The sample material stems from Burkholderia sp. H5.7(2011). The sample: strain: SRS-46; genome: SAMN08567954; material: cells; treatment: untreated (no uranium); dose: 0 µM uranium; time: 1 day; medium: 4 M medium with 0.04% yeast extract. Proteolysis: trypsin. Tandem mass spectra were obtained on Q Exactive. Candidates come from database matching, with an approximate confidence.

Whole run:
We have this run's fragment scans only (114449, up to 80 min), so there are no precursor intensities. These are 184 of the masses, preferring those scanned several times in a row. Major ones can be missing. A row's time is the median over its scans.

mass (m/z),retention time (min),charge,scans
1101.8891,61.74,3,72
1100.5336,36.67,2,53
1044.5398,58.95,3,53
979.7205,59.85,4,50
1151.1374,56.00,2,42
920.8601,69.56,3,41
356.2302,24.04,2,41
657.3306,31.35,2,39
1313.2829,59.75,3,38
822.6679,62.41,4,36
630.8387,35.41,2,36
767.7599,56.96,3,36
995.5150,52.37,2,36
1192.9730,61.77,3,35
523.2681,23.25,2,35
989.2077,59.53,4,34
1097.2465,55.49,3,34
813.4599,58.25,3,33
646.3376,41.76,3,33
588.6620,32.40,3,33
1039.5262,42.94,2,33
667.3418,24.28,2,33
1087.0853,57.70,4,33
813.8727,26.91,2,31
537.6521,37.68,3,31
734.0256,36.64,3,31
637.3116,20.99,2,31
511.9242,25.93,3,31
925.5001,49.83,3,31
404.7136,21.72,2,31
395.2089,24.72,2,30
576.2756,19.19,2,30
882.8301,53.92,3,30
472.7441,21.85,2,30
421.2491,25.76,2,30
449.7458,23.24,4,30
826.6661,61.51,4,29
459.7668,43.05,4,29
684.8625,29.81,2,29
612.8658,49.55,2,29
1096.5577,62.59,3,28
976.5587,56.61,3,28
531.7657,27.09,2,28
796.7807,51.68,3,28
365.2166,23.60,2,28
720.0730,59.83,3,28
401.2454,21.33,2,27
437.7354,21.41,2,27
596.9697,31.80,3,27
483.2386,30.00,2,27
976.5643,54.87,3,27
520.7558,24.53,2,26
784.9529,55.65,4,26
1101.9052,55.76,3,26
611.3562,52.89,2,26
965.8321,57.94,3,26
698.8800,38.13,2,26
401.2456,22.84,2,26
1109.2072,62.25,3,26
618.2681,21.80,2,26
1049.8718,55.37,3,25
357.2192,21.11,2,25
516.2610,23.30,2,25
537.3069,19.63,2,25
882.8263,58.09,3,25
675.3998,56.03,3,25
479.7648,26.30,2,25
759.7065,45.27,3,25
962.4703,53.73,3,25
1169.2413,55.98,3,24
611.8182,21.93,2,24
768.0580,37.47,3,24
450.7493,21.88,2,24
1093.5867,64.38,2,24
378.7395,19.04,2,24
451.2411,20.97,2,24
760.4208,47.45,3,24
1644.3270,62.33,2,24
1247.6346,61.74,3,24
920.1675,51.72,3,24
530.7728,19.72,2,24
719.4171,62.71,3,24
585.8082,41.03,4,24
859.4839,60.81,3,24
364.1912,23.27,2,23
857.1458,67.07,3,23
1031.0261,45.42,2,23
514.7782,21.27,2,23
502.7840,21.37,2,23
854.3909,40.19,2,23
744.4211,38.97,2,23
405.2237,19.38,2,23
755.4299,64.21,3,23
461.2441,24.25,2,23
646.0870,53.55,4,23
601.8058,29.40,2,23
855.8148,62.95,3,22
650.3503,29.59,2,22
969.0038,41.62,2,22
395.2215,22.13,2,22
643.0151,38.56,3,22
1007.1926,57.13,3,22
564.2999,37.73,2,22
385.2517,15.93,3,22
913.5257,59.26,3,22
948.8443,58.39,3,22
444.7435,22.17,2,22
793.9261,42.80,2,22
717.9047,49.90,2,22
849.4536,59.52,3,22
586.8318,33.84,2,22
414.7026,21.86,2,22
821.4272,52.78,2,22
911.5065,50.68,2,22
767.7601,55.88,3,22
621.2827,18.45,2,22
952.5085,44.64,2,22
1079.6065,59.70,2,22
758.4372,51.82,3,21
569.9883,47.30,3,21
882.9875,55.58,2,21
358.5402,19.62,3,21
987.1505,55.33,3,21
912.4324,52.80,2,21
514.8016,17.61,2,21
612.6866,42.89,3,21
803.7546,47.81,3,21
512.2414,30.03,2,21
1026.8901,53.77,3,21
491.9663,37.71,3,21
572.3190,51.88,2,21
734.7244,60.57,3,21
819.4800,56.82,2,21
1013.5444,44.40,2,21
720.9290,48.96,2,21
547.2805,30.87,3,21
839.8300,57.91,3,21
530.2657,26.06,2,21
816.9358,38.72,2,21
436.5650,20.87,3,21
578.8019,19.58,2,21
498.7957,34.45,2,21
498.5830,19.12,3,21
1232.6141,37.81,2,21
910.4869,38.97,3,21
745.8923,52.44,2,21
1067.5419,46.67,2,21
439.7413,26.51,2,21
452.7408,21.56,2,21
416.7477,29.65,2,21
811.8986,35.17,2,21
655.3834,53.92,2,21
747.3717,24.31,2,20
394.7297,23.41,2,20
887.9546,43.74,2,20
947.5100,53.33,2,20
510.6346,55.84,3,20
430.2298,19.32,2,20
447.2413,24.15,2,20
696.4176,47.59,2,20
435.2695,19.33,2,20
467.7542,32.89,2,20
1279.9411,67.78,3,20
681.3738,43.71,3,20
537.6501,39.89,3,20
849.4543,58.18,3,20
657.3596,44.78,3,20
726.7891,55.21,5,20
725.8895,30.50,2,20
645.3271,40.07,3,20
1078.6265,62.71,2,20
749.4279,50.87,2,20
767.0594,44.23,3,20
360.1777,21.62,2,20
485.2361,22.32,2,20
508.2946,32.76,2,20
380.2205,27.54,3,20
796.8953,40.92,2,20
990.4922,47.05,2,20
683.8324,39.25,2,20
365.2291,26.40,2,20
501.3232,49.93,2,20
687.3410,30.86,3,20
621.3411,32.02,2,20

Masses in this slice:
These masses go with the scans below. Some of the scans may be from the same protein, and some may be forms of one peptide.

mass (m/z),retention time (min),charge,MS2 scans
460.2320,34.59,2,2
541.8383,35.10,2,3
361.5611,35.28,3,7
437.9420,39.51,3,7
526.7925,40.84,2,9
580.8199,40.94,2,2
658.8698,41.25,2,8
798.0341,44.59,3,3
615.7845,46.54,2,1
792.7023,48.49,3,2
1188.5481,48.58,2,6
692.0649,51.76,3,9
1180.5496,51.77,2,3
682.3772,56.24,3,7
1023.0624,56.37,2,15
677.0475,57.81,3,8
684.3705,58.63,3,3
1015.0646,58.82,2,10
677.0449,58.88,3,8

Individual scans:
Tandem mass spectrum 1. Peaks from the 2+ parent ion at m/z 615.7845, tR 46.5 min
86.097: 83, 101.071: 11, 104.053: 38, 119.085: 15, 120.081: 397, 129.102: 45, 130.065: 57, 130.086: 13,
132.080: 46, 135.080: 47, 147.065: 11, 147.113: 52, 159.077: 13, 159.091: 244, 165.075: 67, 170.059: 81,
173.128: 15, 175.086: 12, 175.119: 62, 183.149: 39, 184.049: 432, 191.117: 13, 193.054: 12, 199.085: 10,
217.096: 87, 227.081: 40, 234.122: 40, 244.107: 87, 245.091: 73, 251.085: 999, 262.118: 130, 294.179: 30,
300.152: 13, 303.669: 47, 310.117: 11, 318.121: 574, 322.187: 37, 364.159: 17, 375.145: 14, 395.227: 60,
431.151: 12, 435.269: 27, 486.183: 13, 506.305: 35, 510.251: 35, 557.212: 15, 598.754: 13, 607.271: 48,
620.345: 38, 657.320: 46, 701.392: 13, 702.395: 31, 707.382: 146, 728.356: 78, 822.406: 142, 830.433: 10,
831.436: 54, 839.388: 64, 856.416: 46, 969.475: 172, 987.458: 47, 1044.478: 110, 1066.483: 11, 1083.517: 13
Fragment matches: imm F at 120.081, imm W at 159.091, y9 at 1044.478, b2 at 244.107, y6 at 728.356, y7-NH3 at 839.388, y3 at 395.227, y1 at 147.113, p-NH3(2+) at 607.271, y8 at 987.458, y5 at 657.320, y7 at 856.416, y1-H2O at 129.102, imm M at 104.053, y4 at 510.251, y2 at 294.179, b5-NH3 at 557.212, b3 at 375.145, y1-NH3 at 130.086, b4-NH3 at 486.183, imm Q at 101.071
ID: WGMQAFDTFK [0.99]
Apparently also in the isolation window: FNFDSNALFR (2+, m/z 615.80): y1 at 175.119, b2 at 262.118, y2 at 322.187, y3 at 435.269, y4 at 506.305, y5 at 620.345, y6 at 707.382, y7 at 822.406, y8 at 969.475, y9 at 1083.517

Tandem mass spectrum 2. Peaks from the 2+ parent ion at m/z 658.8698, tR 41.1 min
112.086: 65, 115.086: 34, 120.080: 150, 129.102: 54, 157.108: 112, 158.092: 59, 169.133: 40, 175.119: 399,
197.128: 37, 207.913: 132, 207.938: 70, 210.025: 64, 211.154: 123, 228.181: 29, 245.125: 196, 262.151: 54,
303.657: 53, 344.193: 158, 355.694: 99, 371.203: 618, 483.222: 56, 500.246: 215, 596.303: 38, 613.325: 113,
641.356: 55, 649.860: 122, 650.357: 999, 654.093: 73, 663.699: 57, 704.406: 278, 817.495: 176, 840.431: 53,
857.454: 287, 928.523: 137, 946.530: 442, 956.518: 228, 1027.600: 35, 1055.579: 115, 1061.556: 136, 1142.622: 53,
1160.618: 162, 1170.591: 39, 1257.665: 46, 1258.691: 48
Fragment matches: p-NH3(2+) at 650.357, b3 at 371.203, y8 at 946.530, y1 at 175.119, b7 at 857.454, y6 at 704.406, b8 at 956.518, b4 at 500.246, y2-NH3 at 245.125, y7 at 817.495, y10 at 1160.618, y3-NH3 at 344.193, imm F at 120.080, y8-H2O at 928.523, y9 at 1061.556, p-H2O(2+) at 649.860, b9 at 1055.579, b5 at 613.325, y1-H2O at 157.108, b6(2+) at 355.694, imm R-NH3 at 112.086, y1-NH3 at 158.092, b4-NH3 at 483.222, y2 at 262.151, b7-NH3 at 840.431, b10 at 1142.622, b5-NH3 at 596.303, a2 at 228.181
ID: RVDEIPFVVSR [0.99]

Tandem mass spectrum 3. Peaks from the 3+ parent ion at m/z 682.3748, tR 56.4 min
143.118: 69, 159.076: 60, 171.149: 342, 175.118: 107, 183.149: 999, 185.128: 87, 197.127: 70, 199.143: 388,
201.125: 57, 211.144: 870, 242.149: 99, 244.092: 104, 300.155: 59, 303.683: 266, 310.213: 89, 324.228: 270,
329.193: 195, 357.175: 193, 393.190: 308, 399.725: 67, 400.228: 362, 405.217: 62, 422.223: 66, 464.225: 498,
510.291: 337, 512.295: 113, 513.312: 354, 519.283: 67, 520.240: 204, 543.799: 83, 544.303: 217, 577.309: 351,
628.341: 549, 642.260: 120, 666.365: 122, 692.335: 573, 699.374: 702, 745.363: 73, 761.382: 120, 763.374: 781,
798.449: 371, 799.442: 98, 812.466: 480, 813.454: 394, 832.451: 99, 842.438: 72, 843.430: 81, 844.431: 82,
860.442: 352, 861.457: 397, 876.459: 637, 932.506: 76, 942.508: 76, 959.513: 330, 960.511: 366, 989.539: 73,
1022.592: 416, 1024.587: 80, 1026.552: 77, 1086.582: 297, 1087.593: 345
Fragment matches: y7 at 763.374, y7-CH4SO at 699.374, y8 at 876.459, y6 at 692.335, y6-CH4SO at 628.341, y4 at 464.225, y10-CH4SO at 1022.592, b2 at 199.143, b9 iso1 at 960.511, y4-CH4SO at 400.228, y5-CH4SO at 513.312, b8 at 860.442, y5 at 577.309, y10 iso1 at 1087.593, a2 at 171.149, internal PLLAD at 510.291, b9 at 959.513, y3 at 393.190, y10 at 1086.582, internal PLL at 324.228, y3-CH4SO at 329.193, internal LQD at 357.175, y1 at 175.118, a8 at 832.451, internal VPL at 310.213, y10(2+) at 543.799, y9 at 989.539, y7-H2O at 745.363, b8-H2O at 842.438, internal LAD at 300.155
ID: VVLQDFTGVPLLADIAAM(ox)R [0.99]

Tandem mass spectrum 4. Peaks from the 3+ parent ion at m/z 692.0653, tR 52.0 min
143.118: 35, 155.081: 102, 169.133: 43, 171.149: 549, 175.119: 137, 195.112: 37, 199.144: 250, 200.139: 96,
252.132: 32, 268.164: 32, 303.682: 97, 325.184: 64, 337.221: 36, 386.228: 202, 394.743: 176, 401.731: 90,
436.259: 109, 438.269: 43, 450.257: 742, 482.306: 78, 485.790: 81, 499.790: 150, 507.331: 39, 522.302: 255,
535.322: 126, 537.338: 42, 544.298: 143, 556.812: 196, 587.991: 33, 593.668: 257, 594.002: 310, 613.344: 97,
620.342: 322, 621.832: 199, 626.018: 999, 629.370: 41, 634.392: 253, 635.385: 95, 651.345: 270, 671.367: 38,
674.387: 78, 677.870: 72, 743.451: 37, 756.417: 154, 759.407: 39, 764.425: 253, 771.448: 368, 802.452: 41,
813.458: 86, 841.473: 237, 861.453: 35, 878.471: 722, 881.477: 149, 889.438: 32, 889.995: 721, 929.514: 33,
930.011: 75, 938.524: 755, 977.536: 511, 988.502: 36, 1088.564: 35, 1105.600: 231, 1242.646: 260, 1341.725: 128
Fragment matches: no ion series assigned
ID: no reliable match

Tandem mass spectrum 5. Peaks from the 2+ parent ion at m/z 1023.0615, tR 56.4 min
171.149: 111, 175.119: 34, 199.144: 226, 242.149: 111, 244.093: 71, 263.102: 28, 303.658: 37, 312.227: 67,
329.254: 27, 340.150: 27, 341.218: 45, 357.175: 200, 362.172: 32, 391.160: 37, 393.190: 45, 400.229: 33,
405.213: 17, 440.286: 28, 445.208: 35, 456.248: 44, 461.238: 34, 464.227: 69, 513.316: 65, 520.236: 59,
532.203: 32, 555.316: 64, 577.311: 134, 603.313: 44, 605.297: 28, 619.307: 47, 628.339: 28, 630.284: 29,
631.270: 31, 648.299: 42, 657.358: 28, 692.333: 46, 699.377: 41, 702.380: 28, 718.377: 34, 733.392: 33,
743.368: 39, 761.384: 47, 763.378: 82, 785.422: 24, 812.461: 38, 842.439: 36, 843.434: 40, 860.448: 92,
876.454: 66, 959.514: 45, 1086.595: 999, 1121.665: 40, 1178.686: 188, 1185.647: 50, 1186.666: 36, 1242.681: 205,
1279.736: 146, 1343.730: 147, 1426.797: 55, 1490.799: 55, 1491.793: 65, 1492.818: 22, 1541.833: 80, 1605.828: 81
The same neutral mass as scan 3, at another charge and at about the same time. Shared peaks include that scan's y1, y3, y4, y5, y6, y7, y8 and y10.
Fragment matches: y10 at 1086.595, b2 at 199.144, y12 at 1242.681, internal LQD at 357.175, y12-CH4SO at 1178.686, y13 at 1343.730, y13-CH4SO at 1279.736, y5 at 577.311, a2 at 171.149, internal LQ at 242.149, b8 at 860.448, y7 at 763.378, y15 at 1605.828, y15-CH4SO at 1541.833, internal QD at 244.093, y4 at 464.227, b3 at 312.227, y8 at 876.454, y5-CH4SO at 513.316, y14 iso1 at 1491.793, b5 at 555.316, y14 at 1490.799, y14-CH4SO at 1426.797, y6 at 692.333, b9 at 959.514, internal VLQ at 341.218, y3 at 393.190, y7-CH4SO at 699.377, y11-CH4SO at 1121.665, y8-CH4SO at 812.461, internal QDF at 391.160, b8-H2O at 842.439, y1 at 175.119, y4-CH4SO at 400.229, b4 at 440.286, y6-CH4SO at 628.339, b6 at 702.380, internal DF at 263.102, b7-H2O at 785.422, internal FTGV at 405.213
ID: VVLQDFTGVPLLADIAAM(ox)R [0.99]

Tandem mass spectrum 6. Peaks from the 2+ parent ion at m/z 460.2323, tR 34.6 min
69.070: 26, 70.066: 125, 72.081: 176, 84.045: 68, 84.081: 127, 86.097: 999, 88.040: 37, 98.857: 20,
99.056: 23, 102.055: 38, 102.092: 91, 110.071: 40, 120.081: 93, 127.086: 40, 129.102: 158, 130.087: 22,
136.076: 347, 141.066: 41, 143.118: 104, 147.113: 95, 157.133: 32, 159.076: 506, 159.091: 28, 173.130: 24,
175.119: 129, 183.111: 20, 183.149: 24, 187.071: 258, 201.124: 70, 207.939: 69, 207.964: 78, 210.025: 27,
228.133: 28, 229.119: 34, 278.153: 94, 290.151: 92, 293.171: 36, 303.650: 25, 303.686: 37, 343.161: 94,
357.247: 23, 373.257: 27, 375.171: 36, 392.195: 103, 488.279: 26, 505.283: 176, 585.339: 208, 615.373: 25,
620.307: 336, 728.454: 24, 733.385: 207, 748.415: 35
Fragment matches: imm L/I at 86.097, a2 at 159.076, y5 at 620.307, b2 at 187.071, y6 at 733.385, y4 at 505.283, y1-H2O at 129.102, imm K-NH3 at 84.081, y3 at 392.195, y1 at 147.113, y2 at 278.153, internal DLN at 343.161, internal LD-CO at 201.124, a1 at 88.040, y3-NH3 at 375.171, internal LD at 229.119, internal LN at 228.133, y1-NH3 at 130.087
ID: DALDLNMK [0.99]

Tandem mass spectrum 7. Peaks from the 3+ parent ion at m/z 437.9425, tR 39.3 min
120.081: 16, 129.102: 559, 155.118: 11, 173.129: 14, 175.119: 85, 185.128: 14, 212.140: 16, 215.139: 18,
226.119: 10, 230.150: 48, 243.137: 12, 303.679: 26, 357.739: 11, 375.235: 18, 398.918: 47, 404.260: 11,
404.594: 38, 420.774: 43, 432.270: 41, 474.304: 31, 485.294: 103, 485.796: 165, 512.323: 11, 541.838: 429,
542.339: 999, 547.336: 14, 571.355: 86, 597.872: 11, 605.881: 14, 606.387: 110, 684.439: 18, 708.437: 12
Fragment matches: y9(2+) at 541.838, y8(2+) at 485.294, y5 at 571.355, y1 at 175.119, b2 at 230.150, y7(2+) at 420.774, p-NH3(3+) at 432.270, y4 at 474.304, y6 at 684.439, y3 at 375.235, b2-H2O at 212.140, y10(2+) at 605.881, internal IERL at 512.323, y10(3+) at 404.260
ID: TKIERLPVSIR [0.99]

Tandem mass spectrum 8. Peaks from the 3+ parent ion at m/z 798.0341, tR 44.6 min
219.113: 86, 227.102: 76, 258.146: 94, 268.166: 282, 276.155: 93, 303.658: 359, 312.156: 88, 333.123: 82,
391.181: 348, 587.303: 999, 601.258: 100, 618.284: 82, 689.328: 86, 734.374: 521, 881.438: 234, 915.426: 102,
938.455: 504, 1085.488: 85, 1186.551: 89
Fragment matches: y5 at 587.303, y6 at 734.374, y8 at 938.455, y3 at 391.181, b3-H2O at 268.166, y7 at 881.438, b9 at 915.426, b6-NH3 at 601.258, y2-H2O at 258.146, y2 at 276.155, y10 at 1186.551, internal PVD at 312.156, b7 at 689.328, y9 at 1085.488, b6 at 618.284, internal ANM(ox) at 333.123, internal PE at 227.102
ID: ATIANM(ox)APEYGATM(ox)GFFPVDEK [0.99]

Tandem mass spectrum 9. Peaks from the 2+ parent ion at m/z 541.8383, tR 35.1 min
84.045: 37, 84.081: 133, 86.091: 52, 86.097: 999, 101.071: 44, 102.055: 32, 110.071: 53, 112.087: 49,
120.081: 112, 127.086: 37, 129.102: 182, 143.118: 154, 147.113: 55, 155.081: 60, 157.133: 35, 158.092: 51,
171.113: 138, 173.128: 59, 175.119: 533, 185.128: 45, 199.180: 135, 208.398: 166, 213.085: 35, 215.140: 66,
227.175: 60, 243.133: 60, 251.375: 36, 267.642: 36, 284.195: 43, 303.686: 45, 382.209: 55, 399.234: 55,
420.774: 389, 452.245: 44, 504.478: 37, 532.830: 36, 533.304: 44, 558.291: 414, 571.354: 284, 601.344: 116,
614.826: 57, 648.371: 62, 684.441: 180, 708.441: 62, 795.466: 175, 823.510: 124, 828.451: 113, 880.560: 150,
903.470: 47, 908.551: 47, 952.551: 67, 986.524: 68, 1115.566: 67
Compared with scan 7, this peptide measures about 229.14 Da lighter. Recurring here: that scan's y1, y5, y6 and y7(2+).
Fragment matches: imm L/I at 86.097, y1 at 175.119, y7(2+) at 420.774, y5 at 571.354, y6 at 684.441, b7 at 795.466, a8 at 880.560, y7-NH3 at 823.510, y8-NH3 at 952.551, a2 at 215.140, b6 at 708.441, b2 at 243.133, b3 at 399.234, b3-NH3 at 382.209, y1-NH3 at 158.092, imm R-NH3 at 112.087, b8 at 908.551, imm E-H2O at 84.045, p-H2O(2+) at 532.830, imm E at 102.055
ID: IERLPVSIR [0.99]

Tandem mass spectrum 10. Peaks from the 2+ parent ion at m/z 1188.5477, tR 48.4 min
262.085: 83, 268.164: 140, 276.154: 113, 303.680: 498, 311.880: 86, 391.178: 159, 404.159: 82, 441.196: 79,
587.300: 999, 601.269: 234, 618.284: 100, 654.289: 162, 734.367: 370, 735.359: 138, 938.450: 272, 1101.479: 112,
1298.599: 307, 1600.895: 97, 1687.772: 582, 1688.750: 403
Relative to scan 8, this peptide measures about 16.00 Da lighter. The peaks in common include that scan's b6, y2, y3, y5, y6 and y8.
Fragment matches: y5 at 587.300, y15 at 1687.772, y6 at 734.367, y12 at 1298.599, y8 at 938.450, b6-NH3 at 601.269, y3 at 391.178, b3-H2O at 268.164, y2 at 276.154, b6 at 618.284, internal NM(ox) at 262.085, internal ANM(ox)A at 404.159, internal PVDE at 441.196
ID: ATIANM(ox)APEYGATMGFFPVDEK [0.90]

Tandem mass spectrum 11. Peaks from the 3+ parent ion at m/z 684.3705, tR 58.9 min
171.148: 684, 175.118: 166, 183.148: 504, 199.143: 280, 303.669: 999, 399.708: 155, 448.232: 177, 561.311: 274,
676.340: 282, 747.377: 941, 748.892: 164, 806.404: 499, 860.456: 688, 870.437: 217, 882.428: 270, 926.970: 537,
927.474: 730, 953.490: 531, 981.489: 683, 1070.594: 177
Fragment matches: y7 at 747.377, y17(2+) iso1 at 927.474, y8 at 860.456, a2 at 171.148, b9 at 981.489, y17(2+) at 926.970, y15(2+) at 806.404, y6 at 676.340, b2 at 199.143, y5 at 561.311, b8 at 882.428, y16(2+) at 870.437, y4 at 448.232, y10 at 1070.594, y1 at 175.118
ID: VVLQDFTGVPLLADIAAMR with a sodium ion in place of a proton (+21.982 Da) (unlocalised) [0.90]

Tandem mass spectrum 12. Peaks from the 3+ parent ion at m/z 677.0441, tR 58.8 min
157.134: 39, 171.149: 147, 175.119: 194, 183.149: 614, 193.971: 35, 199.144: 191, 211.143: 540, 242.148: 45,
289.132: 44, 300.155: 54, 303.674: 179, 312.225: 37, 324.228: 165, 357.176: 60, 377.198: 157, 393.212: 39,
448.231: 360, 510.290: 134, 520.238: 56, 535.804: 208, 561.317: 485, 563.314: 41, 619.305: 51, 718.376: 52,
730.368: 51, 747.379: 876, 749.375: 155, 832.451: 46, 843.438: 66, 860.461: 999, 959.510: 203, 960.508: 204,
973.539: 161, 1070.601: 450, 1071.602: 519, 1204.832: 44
Relative to scan 3, this peptide measures about 15.99 Da lighter. Recurring here: scan 3's b2, b8, b9 and y1. Shifted by that mass: that scan's y3 to 377.198, y4 to 448.231, y5 to 561.317, y7 to 747.379, y9 to 973.539.
Fragment matches: b8 at 860.461, y7 at 747.379, internal PL-CO at 183.149, internal PL at 211.143, y10 iso1 at 1071.602, y5 at 561.317, y10 at 1070.601, y4 at 448.231, y10(2+) at 535.804, b9 iso1 at 960.508, b9 at 959.510, y1 at 175.119, b2 at 199.144, internal PLL at 324.228, y9 at 973.539, y3 at 377.198, a2 at 171.149, internal PLLAD at 510.290, b8-NH3 at 843.438, internal LQD at 357.176, internal LAD at 300.155, y7-NH3 at 730.368, a8 at 832.451, internal LQ at 242.148, y2-NH3 at 289.132, b3 at 312.225
ID: VVLQDFTGVPLLADIAAMR [0.99]

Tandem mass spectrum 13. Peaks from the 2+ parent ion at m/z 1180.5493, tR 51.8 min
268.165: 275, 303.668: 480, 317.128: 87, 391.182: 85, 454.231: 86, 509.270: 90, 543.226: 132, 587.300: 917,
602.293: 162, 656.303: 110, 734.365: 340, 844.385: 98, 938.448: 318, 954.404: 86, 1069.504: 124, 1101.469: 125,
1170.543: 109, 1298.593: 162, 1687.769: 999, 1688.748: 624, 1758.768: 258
Compared with scan 10, this peptide measures about 16.00 Da lighter. Recurring here: that scan's y3, y5, y6, y8, y12 and y15. Moved by the same mass: that scan's b6 to 602.293.
Fragment matches: y15 at 1687.769, y5 at 587.300, y6 at 734.365, y8 at 938.448, b3-H2O at 268.165, y16 at 1758.768, b6 at 602.293, y12 at 1298.593, y9 at 1069.504, b7-NH3 at 656.303, y10 at 1170.543, y15(2+) at 844.385, internal ANM at 317.128, b5-NH3 at 454.231, y3 at 391.182
ID: ATIANMAPEYGATMGFFPVDEK [0.90]

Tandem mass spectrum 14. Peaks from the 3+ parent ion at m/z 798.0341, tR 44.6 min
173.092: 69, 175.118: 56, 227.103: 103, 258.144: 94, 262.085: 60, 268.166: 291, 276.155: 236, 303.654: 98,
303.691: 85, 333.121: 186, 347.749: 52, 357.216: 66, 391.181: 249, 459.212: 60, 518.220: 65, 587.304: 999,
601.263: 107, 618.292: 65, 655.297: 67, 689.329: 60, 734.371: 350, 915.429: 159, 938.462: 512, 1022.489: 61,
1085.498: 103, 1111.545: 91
The same precursor as scan 8 and at about the same time. Shared peaks include scan 8's b7, b9, y2, y3, y5, y6, y8 and y9.
Fragment matches: y5 at 587.304, y8 at 938.462, y6 at 734.371, b3-H2O at 268.166, y3 at 391.181, y2 at 276.155, internal ANM(ox) at 333.121, b9 at 915.429, b6-NH3 at 601.263, internal PE at 227.103, y9 at 1085.498, y2-H2O at 258.144, b2 at 173.092, b4 at 357.216, b6 at 618.292, b7 at 689.329, internal NM(ox) at 262.085
ID: ATIANM(ox)APEYGATM(ox)GFFPVDEK [0.99]

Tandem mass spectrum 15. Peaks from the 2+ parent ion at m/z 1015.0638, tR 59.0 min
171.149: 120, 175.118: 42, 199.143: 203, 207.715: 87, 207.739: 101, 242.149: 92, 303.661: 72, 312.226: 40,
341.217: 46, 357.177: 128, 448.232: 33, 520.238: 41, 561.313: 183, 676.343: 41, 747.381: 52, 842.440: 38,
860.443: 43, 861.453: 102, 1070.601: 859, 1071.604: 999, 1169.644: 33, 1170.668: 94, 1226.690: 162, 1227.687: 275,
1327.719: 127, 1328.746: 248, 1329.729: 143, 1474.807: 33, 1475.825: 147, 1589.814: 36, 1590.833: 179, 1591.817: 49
Same neutral mass as scan 12, at another charge and at about the same time. Recurring here: that scan's b2, b3, b8, y1, y4, y5, y7 and y10.
Fragment matches: y10 iso1 at 1071.604, y10 at 1070.601, b2 at 199.143, y5 at 561.313, y12 at 1226.690, internal LQD at 357.177, y13 at 1327.719, a2 at 171.149, internal LQ at 242.149, y7 at 747.381, internal VLQ at 341.217, b8 at 860.443, y1 at 175.118, y6 at 676.343, b3 at 312.226, b8-H2O at 842.440, y15 at 1589.814, y14 at 1474.807, b11 at 1169.644, y4 at 448.232
ID: VVLQDFTGVPLLADIAAMR [0.99]

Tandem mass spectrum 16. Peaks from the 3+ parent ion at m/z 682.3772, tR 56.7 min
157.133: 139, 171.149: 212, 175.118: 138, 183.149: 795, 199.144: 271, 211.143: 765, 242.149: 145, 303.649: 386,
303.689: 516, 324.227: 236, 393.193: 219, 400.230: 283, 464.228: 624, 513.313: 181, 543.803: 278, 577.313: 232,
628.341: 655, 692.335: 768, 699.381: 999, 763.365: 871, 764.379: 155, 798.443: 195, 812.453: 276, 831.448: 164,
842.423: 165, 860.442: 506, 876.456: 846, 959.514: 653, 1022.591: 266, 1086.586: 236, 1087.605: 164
The same neutral mass as scan 5, at another charge and at about the same time. The peaks in common include that scan's y1, y3, y4, y5, y6, y7, y8 and y10.
Fragment matches: y7 at 763.365, y8 at 876.456, internal PL-CO at 183.149, y6 at 692.335, internal PL at 211.143, y6-CH4SO at 628.341, b9 at 959.514, y4 at 464.228, b8 at 860.442, y4-CH4SO at 400.230, y10(2+) at 543.803, y8-CH4SO at 812.453, b2 at 199.144, y10-CH4SO at 1022.591, y10 at 1086.586, internal PLL at 324.227, y5 at 577.313, y3 at 393.193, a2 at 171.149, y5-CH4SO at 513.313, internal LQ at 242.149, y1 at 175.118
ID: VVLQDFTGVPLLADIAAM(ox)R [0.99]

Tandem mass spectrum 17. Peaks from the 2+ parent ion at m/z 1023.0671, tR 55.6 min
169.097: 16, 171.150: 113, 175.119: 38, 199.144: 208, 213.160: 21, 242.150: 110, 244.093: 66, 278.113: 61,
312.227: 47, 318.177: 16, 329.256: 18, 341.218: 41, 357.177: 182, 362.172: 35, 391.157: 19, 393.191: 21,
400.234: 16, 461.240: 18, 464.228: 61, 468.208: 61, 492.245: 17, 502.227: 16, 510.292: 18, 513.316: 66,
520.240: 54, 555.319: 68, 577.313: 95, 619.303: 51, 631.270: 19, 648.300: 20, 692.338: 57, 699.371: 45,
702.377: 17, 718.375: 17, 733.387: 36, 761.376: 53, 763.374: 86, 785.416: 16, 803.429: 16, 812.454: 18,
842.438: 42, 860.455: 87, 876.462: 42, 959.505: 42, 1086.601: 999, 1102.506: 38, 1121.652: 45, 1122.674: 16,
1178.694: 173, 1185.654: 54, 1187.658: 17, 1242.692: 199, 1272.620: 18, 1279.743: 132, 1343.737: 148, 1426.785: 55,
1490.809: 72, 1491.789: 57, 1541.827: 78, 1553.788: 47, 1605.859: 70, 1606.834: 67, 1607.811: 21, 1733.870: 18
The same neutral mass as scan 16, in a different charge state. The peaks in common include scan 16's y1, y3, y4, y5, y6, y7, y8 and y10.
Fragment matches: y10 at 1086.601, b2 at 199.144, y12 at 1242.692, internal LQD at 357.177, y12-CH4SO at 1178.694, y13 at 1343.737, y13-CH4SO at 1279.743, a2 at 171.150, internal LQ at 242.150, y5 at 577.313, b8 at 860.455, y7 at 763.374, y15-CH4SO at 1541.827, y14 at 1490.809, y15 at 1605.859, b5 at 555.319, y5-CH4SO at 513.316, internal QD at 244.093, y4 at 464.228, y6 at 692.338, y11 at 1185.654, b3 at 312.227, b8-H2O at 842.438, y8 at 876.462, b9 at 959.505, internal VLQ at 341.218, y1 at 175.119, internal VL at 213.160, y3 at 393.191, y16 at 1733.870, internal PLLAD at 510.292, b6 at 702.377, b7-H2O at 785.416, b7 at 803.429
ID: VVLQDFTGVPLLADIAAM(ox)R [0.99]

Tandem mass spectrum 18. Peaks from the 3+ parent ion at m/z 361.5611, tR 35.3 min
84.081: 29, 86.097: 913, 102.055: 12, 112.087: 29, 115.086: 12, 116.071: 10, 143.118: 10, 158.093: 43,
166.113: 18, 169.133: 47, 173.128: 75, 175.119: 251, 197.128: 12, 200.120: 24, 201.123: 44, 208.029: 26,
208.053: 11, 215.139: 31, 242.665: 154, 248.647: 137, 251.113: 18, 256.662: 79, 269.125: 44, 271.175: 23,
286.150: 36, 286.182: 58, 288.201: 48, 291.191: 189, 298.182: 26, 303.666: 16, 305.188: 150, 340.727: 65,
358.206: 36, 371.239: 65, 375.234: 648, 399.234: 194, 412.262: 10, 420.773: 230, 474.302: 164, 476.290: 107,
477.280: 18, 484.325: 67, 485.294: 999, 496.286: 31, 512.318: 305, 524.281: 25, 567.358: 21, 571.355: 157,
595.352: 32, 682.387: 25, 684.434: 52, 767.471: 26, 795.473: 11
Same neutral mass as scan 9, in a different charge state and at about the same time. The peaks in common include scan 9's b3, b7, y1, y5, y6 and y7(2+).
Fragment matches: y8(2+) at 485.294, imm L/I at 86.097, y3 at 375.234, b4 at 512.318, y1 at 175.119, y7(2+) at 420.773, b3 at 399.234, y4 at 474.302, y5 at 571.355, b5(2+) at 305.188, y8-H2O(2+) at 476.290, b4(2+) at 256.662, internal SI-CO at 173.128, a4 at 484.325, a3 at 371.239, y5(2+) at 286.182, y6 at 684.434, y2 at 288.201, internal PV-CO at 169.133, internal SI at 201.123, y1-NH3 at 158.093, internal ER at 286.150, y3-NH3 at 358.206, a2 at 215.139, internal ERLP at 496.286, imm R-NH3 at 112.087, a7 at 767.471, b3(2+) at 200.120, y2-NH3 at 271.175, imm E at 102.055, internal PV at 197.128, b7 at 795.473, y7-NH3(2+) at 412.262
ID: IERLPVSIR [0.99]

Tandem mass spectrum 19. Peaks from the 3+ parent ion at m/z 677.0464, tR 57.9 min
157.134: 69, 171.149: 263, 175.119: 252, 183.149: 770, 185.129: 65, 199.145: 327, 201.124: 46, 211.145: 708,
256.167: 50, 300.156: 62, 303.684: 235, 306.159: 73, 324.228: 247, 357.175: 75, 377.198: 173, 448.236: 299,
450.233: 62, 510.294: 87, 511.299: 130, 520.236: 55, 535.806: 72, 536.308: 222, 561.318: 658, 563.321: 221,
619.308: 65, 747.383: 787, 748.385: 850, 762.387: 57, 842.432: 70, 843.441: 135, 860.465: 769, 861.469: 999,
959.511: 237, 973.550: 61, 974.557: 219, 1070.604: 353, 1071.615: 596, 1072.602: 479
Same neutral mass as scan 15, in a different charge state. Shared peaks include that scan's b2, y1, y4, y5, y7 and y10.
Fragment matches: y7 at 747.383, internal PL-CO at 183.149, internal PL at 211.145, y5 at 561.318, y10 at 1070.604, b2 at 199.145, y4 at 448.236, a2 at 171.149, y1 at 175.119, internal PLL at 324.228, b9 at 959.511, y3 at 377.198, internal PLLAD at 510.294, internal LQD at 357.175, y2 at 306.159, y10(2+) at 535.806, b8-H2O at 842.432, internal LA-CO at 157.134, internal LA at 185.129, internal LAD at 300.156, y9 at 973.550, internal IAA at 256.167
ID: VVLQDFTGVPLLADIAAMR [0.99]

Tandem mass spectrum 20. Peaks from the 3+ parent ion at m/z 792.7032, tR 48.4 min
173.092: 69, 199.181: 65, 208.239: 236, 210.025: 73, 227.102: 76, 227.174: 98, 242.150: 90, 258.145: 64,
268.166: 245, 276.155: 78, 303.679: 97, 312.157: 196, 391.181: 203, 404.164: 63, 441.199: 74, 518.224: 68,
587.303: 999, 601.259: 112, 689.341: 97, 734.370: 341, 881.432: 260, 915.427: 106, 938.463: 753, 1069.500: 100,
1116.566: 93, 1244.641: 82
Same neutral mass as scan 10, at another charge and at about the same time. The peaks in common include scan 10's y2, y3, y5, y6 and y8.
Fragment matches: y5 at 587.303, y8 at 938.463, y6 at 734.370, y7 at 881.432, b3-H2O at 268.166, y3 at 391.181, internal PVD at 312.157, b6-NH3 at 601.259, b9 at 915.427, y9 at 1069.500, y2 at 276.155, internal PE at 227.102, internal PVDE at 441.199, b2 at 173.092, internal PEYGA at 518.224, y2-H2O at 258.145
ID: ATIANM(ox)APEYGATMGFFPVDEK [0.90]

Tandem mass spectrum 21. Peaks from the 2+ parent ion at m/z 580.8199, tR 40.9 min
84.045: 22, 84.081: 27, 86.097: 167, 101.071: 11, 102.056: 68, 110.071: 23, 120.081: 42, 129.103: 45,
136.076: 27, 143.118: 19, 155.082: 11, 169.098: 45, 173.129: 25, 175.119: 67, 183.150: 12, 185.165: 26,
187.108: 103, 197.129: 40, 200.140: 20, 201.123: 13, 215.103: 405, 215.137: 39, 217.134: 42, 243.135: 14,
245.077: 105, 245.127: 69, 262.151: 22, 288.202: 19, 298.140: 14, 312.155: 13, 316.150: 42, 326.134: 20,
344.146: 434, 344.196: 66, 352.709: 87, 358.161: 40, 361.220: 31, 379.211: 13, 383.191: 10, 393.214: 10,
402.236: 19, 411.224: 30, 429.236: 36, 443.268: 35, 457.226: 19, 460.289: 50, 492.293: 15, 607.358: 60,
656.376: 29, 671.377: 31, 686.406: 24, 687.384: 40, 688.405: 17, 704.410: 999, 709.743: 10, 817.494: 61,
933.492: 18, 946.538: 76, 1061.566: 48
Relative to scan 2, this peptide measures about 156.10 Da lighter. The peaks in common include scan 2's y1, y2, y6, y7, y8 and y9. Shifted by that mass: scan 2's b3 to 215.103 (b2 here), b4 to 344.146 (b3 here), b5 to 457.226 (b4 here).
Fragment matches: y6 at 704.410, b3 at 344.146, b2 at 215.103, imm L/I at 86.097, internal DE at 245.077, a2 at 187.108, y6(2+) at 352.709, y8 at 946.538, y2-NH3 at 245.127, imm E at 102.056, y1 at 175.119, y3-NH3 at 344.196, y7 at 817.494, y5 at 607.358, y4 at 460.289, y9 at 1061.566, a3 at 316.150, imm F at 120.081, internal DEI at 358.161, y6-NH3 at 687.384, a4 at 429.236, internal PFVV at 443.268, y3 at 361.220, y6-H2O at 686.406, imm E-H2O at 84.045, y2 at 262.151, b3-H2O at 326.134, b4 at 457.226, internal EI at 243.135
ID: VDEIPFVVSR [0.99]

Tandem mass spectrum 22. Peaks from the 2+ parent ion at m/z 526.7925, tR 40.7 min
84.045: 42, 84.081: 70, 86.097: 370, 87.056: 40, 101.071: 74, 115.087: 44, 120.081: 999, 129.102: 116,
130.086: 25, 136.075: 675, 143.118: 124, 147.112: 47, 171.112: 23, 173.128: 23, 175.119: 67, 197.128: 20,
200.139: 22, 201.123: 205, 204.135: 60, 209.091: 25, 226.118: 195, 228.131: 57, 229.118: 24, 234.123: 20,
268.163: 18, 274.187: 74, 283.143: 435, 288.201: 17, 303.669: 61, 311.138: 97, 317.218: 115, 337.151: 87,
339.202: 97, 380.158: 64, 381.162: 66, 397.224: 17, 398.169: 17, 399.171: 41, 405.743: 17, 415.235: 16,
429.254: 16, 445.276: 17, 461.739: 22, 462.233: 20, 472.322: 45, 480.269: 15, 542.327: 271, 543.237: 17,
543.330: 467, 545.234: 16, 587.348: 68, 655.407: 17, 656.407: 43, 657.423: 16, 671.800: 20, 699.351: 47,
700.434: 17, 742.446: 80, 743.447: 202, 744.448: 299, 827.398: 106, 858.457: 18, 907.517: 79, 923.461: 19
Fragment matches: imm F at 120.081, imm Y at 136.075, a2 at 283.143, imm L/I at 86.097, y5 at 542.327, internal SL at 201.123, internal PQ at 226.118, internal LG-CO at 143.118, y1-H2O at 129.102, y3 at 317.218, internal LPQ at 339.202, b2 at 311.138, y7 at 742.446, imm Q at 101.071, imm K-NH3 at 84.081, b3-H2O at 380.158, y2 at 204.135, y1 at 147.112, imm Q-NH3 at 84.045, y1-NH3 at 130.086, internal LG at 171.112, internal SL-CO at 173.128, b3 at 398.169, y4 at 445.276, y6 at 655.407
ID: FYSLPQLGK [0.99]

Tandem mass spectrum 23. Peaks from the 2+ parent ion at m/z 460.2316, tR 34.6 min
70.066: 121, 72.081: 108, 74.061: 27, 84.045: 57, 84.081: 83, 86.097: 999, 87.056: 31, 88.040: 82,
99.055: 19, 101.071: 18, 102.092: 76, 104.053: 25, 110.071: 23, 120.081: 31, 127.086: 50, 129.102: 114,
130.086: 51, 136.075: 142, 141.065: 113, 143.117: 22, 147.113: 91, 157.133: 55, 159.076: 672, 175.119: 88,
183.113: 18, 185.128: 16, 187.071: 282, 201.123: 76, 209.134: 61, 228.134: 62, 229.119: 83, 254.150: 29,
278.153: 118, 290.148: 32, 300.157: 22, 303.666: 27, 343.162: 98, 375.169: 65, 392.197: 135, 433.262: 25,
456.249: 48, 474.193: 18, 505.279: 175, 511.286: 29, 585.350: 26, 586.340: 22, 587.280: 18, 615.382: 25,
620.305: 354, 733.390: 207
The same precursor as scan 6 and at about the same time. Shared peaks include scan 6's b2, y1, y2, y3, y4, y5 and y6.
Fragment matches: imm L/I at 86.097, a2 at 159.076, y5 at 620.305, b2 at 187.071, y6 at 733.390, y4 at 505.279, y3 at 392.197, y2 at 278.153, y1-H2O at 129.102, internal DLN at 343.162, y1 at 147.113, internal LD at 229.119, imm K-NH3 at 84.081, a1 at 88.040, internal LD-CO at 201.123, y3-NH3 at 375.169, internal LN at 228.134, internal AL-CO at 157.133, y1-NH3 at 130.086, imm N at 87.056, imm M at 104.053, b3 at 300.157, internal AL at 185.128
ID: DALDLNMK [0.99]

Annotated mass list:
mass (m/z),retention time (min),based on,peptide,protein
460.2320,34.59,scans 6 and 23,DALDLNMK,acnA
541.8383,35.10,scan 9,IERLPVSIR,acnA
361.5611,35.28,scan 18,IERLPVSIR,acnA
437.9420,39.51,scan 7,TKIERLPVSIR,acnA
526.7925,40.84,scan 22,FYSLPQLGK,acnA
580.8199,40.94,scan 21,VDEIPFVVSR,acnA
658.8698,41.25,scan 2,RVDEIPFVVSR,acnA
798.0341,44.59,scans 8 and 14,ATIANM(ox)APEYGATM(ox)GFFPVDEK,acnA
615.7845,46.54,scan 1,WGMQAFDTFK,acnA
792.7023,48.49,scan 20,ATIANM(ox)APEYGATMGFFPVDEK,acnA
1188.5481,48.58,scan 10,ATIANM(ox)APEYGATMGFFPVDEK,acnA
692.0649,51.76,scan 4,not assigned,-
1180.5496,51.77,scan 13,ATIANMAPEYGATMGFFPVDEK,acnA
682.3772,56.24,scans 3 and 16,VVLQDFTGVPLLADIAAM(ox)R,acnA
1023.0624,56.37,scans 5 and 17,VVLQDFTGVPLLADIAAM(ox)R,acnA
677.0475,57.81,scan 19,VVLQDFTGVPLLADIAAMR,acnA
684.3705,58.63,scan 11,"VVLQDFTGVPLLADIAAMR plus a sodium ion in place of a proton (+21.982 Da), site not determined",acnA
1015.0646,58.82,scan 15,VVLQDFTGVPLLADIAAMR,acnA
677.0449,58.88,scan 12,VVLQDFTGVPLLADIAAMR,acnA

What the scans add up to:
- Scans 1, 2, 3, 5, 6, 7, 8, 9, 10, 11, 12, 13, 14, 15, 16, 17, 18, 19, 20, 21, 22 and 23: 9 peptides of Aconitate hydratase (acnA, A0A117XV76, Burkholderia ubonensis). These scans cover residues 21-29, 33-43, 75-104, 140-147, 162-171 and 301-322 of its 905 residues.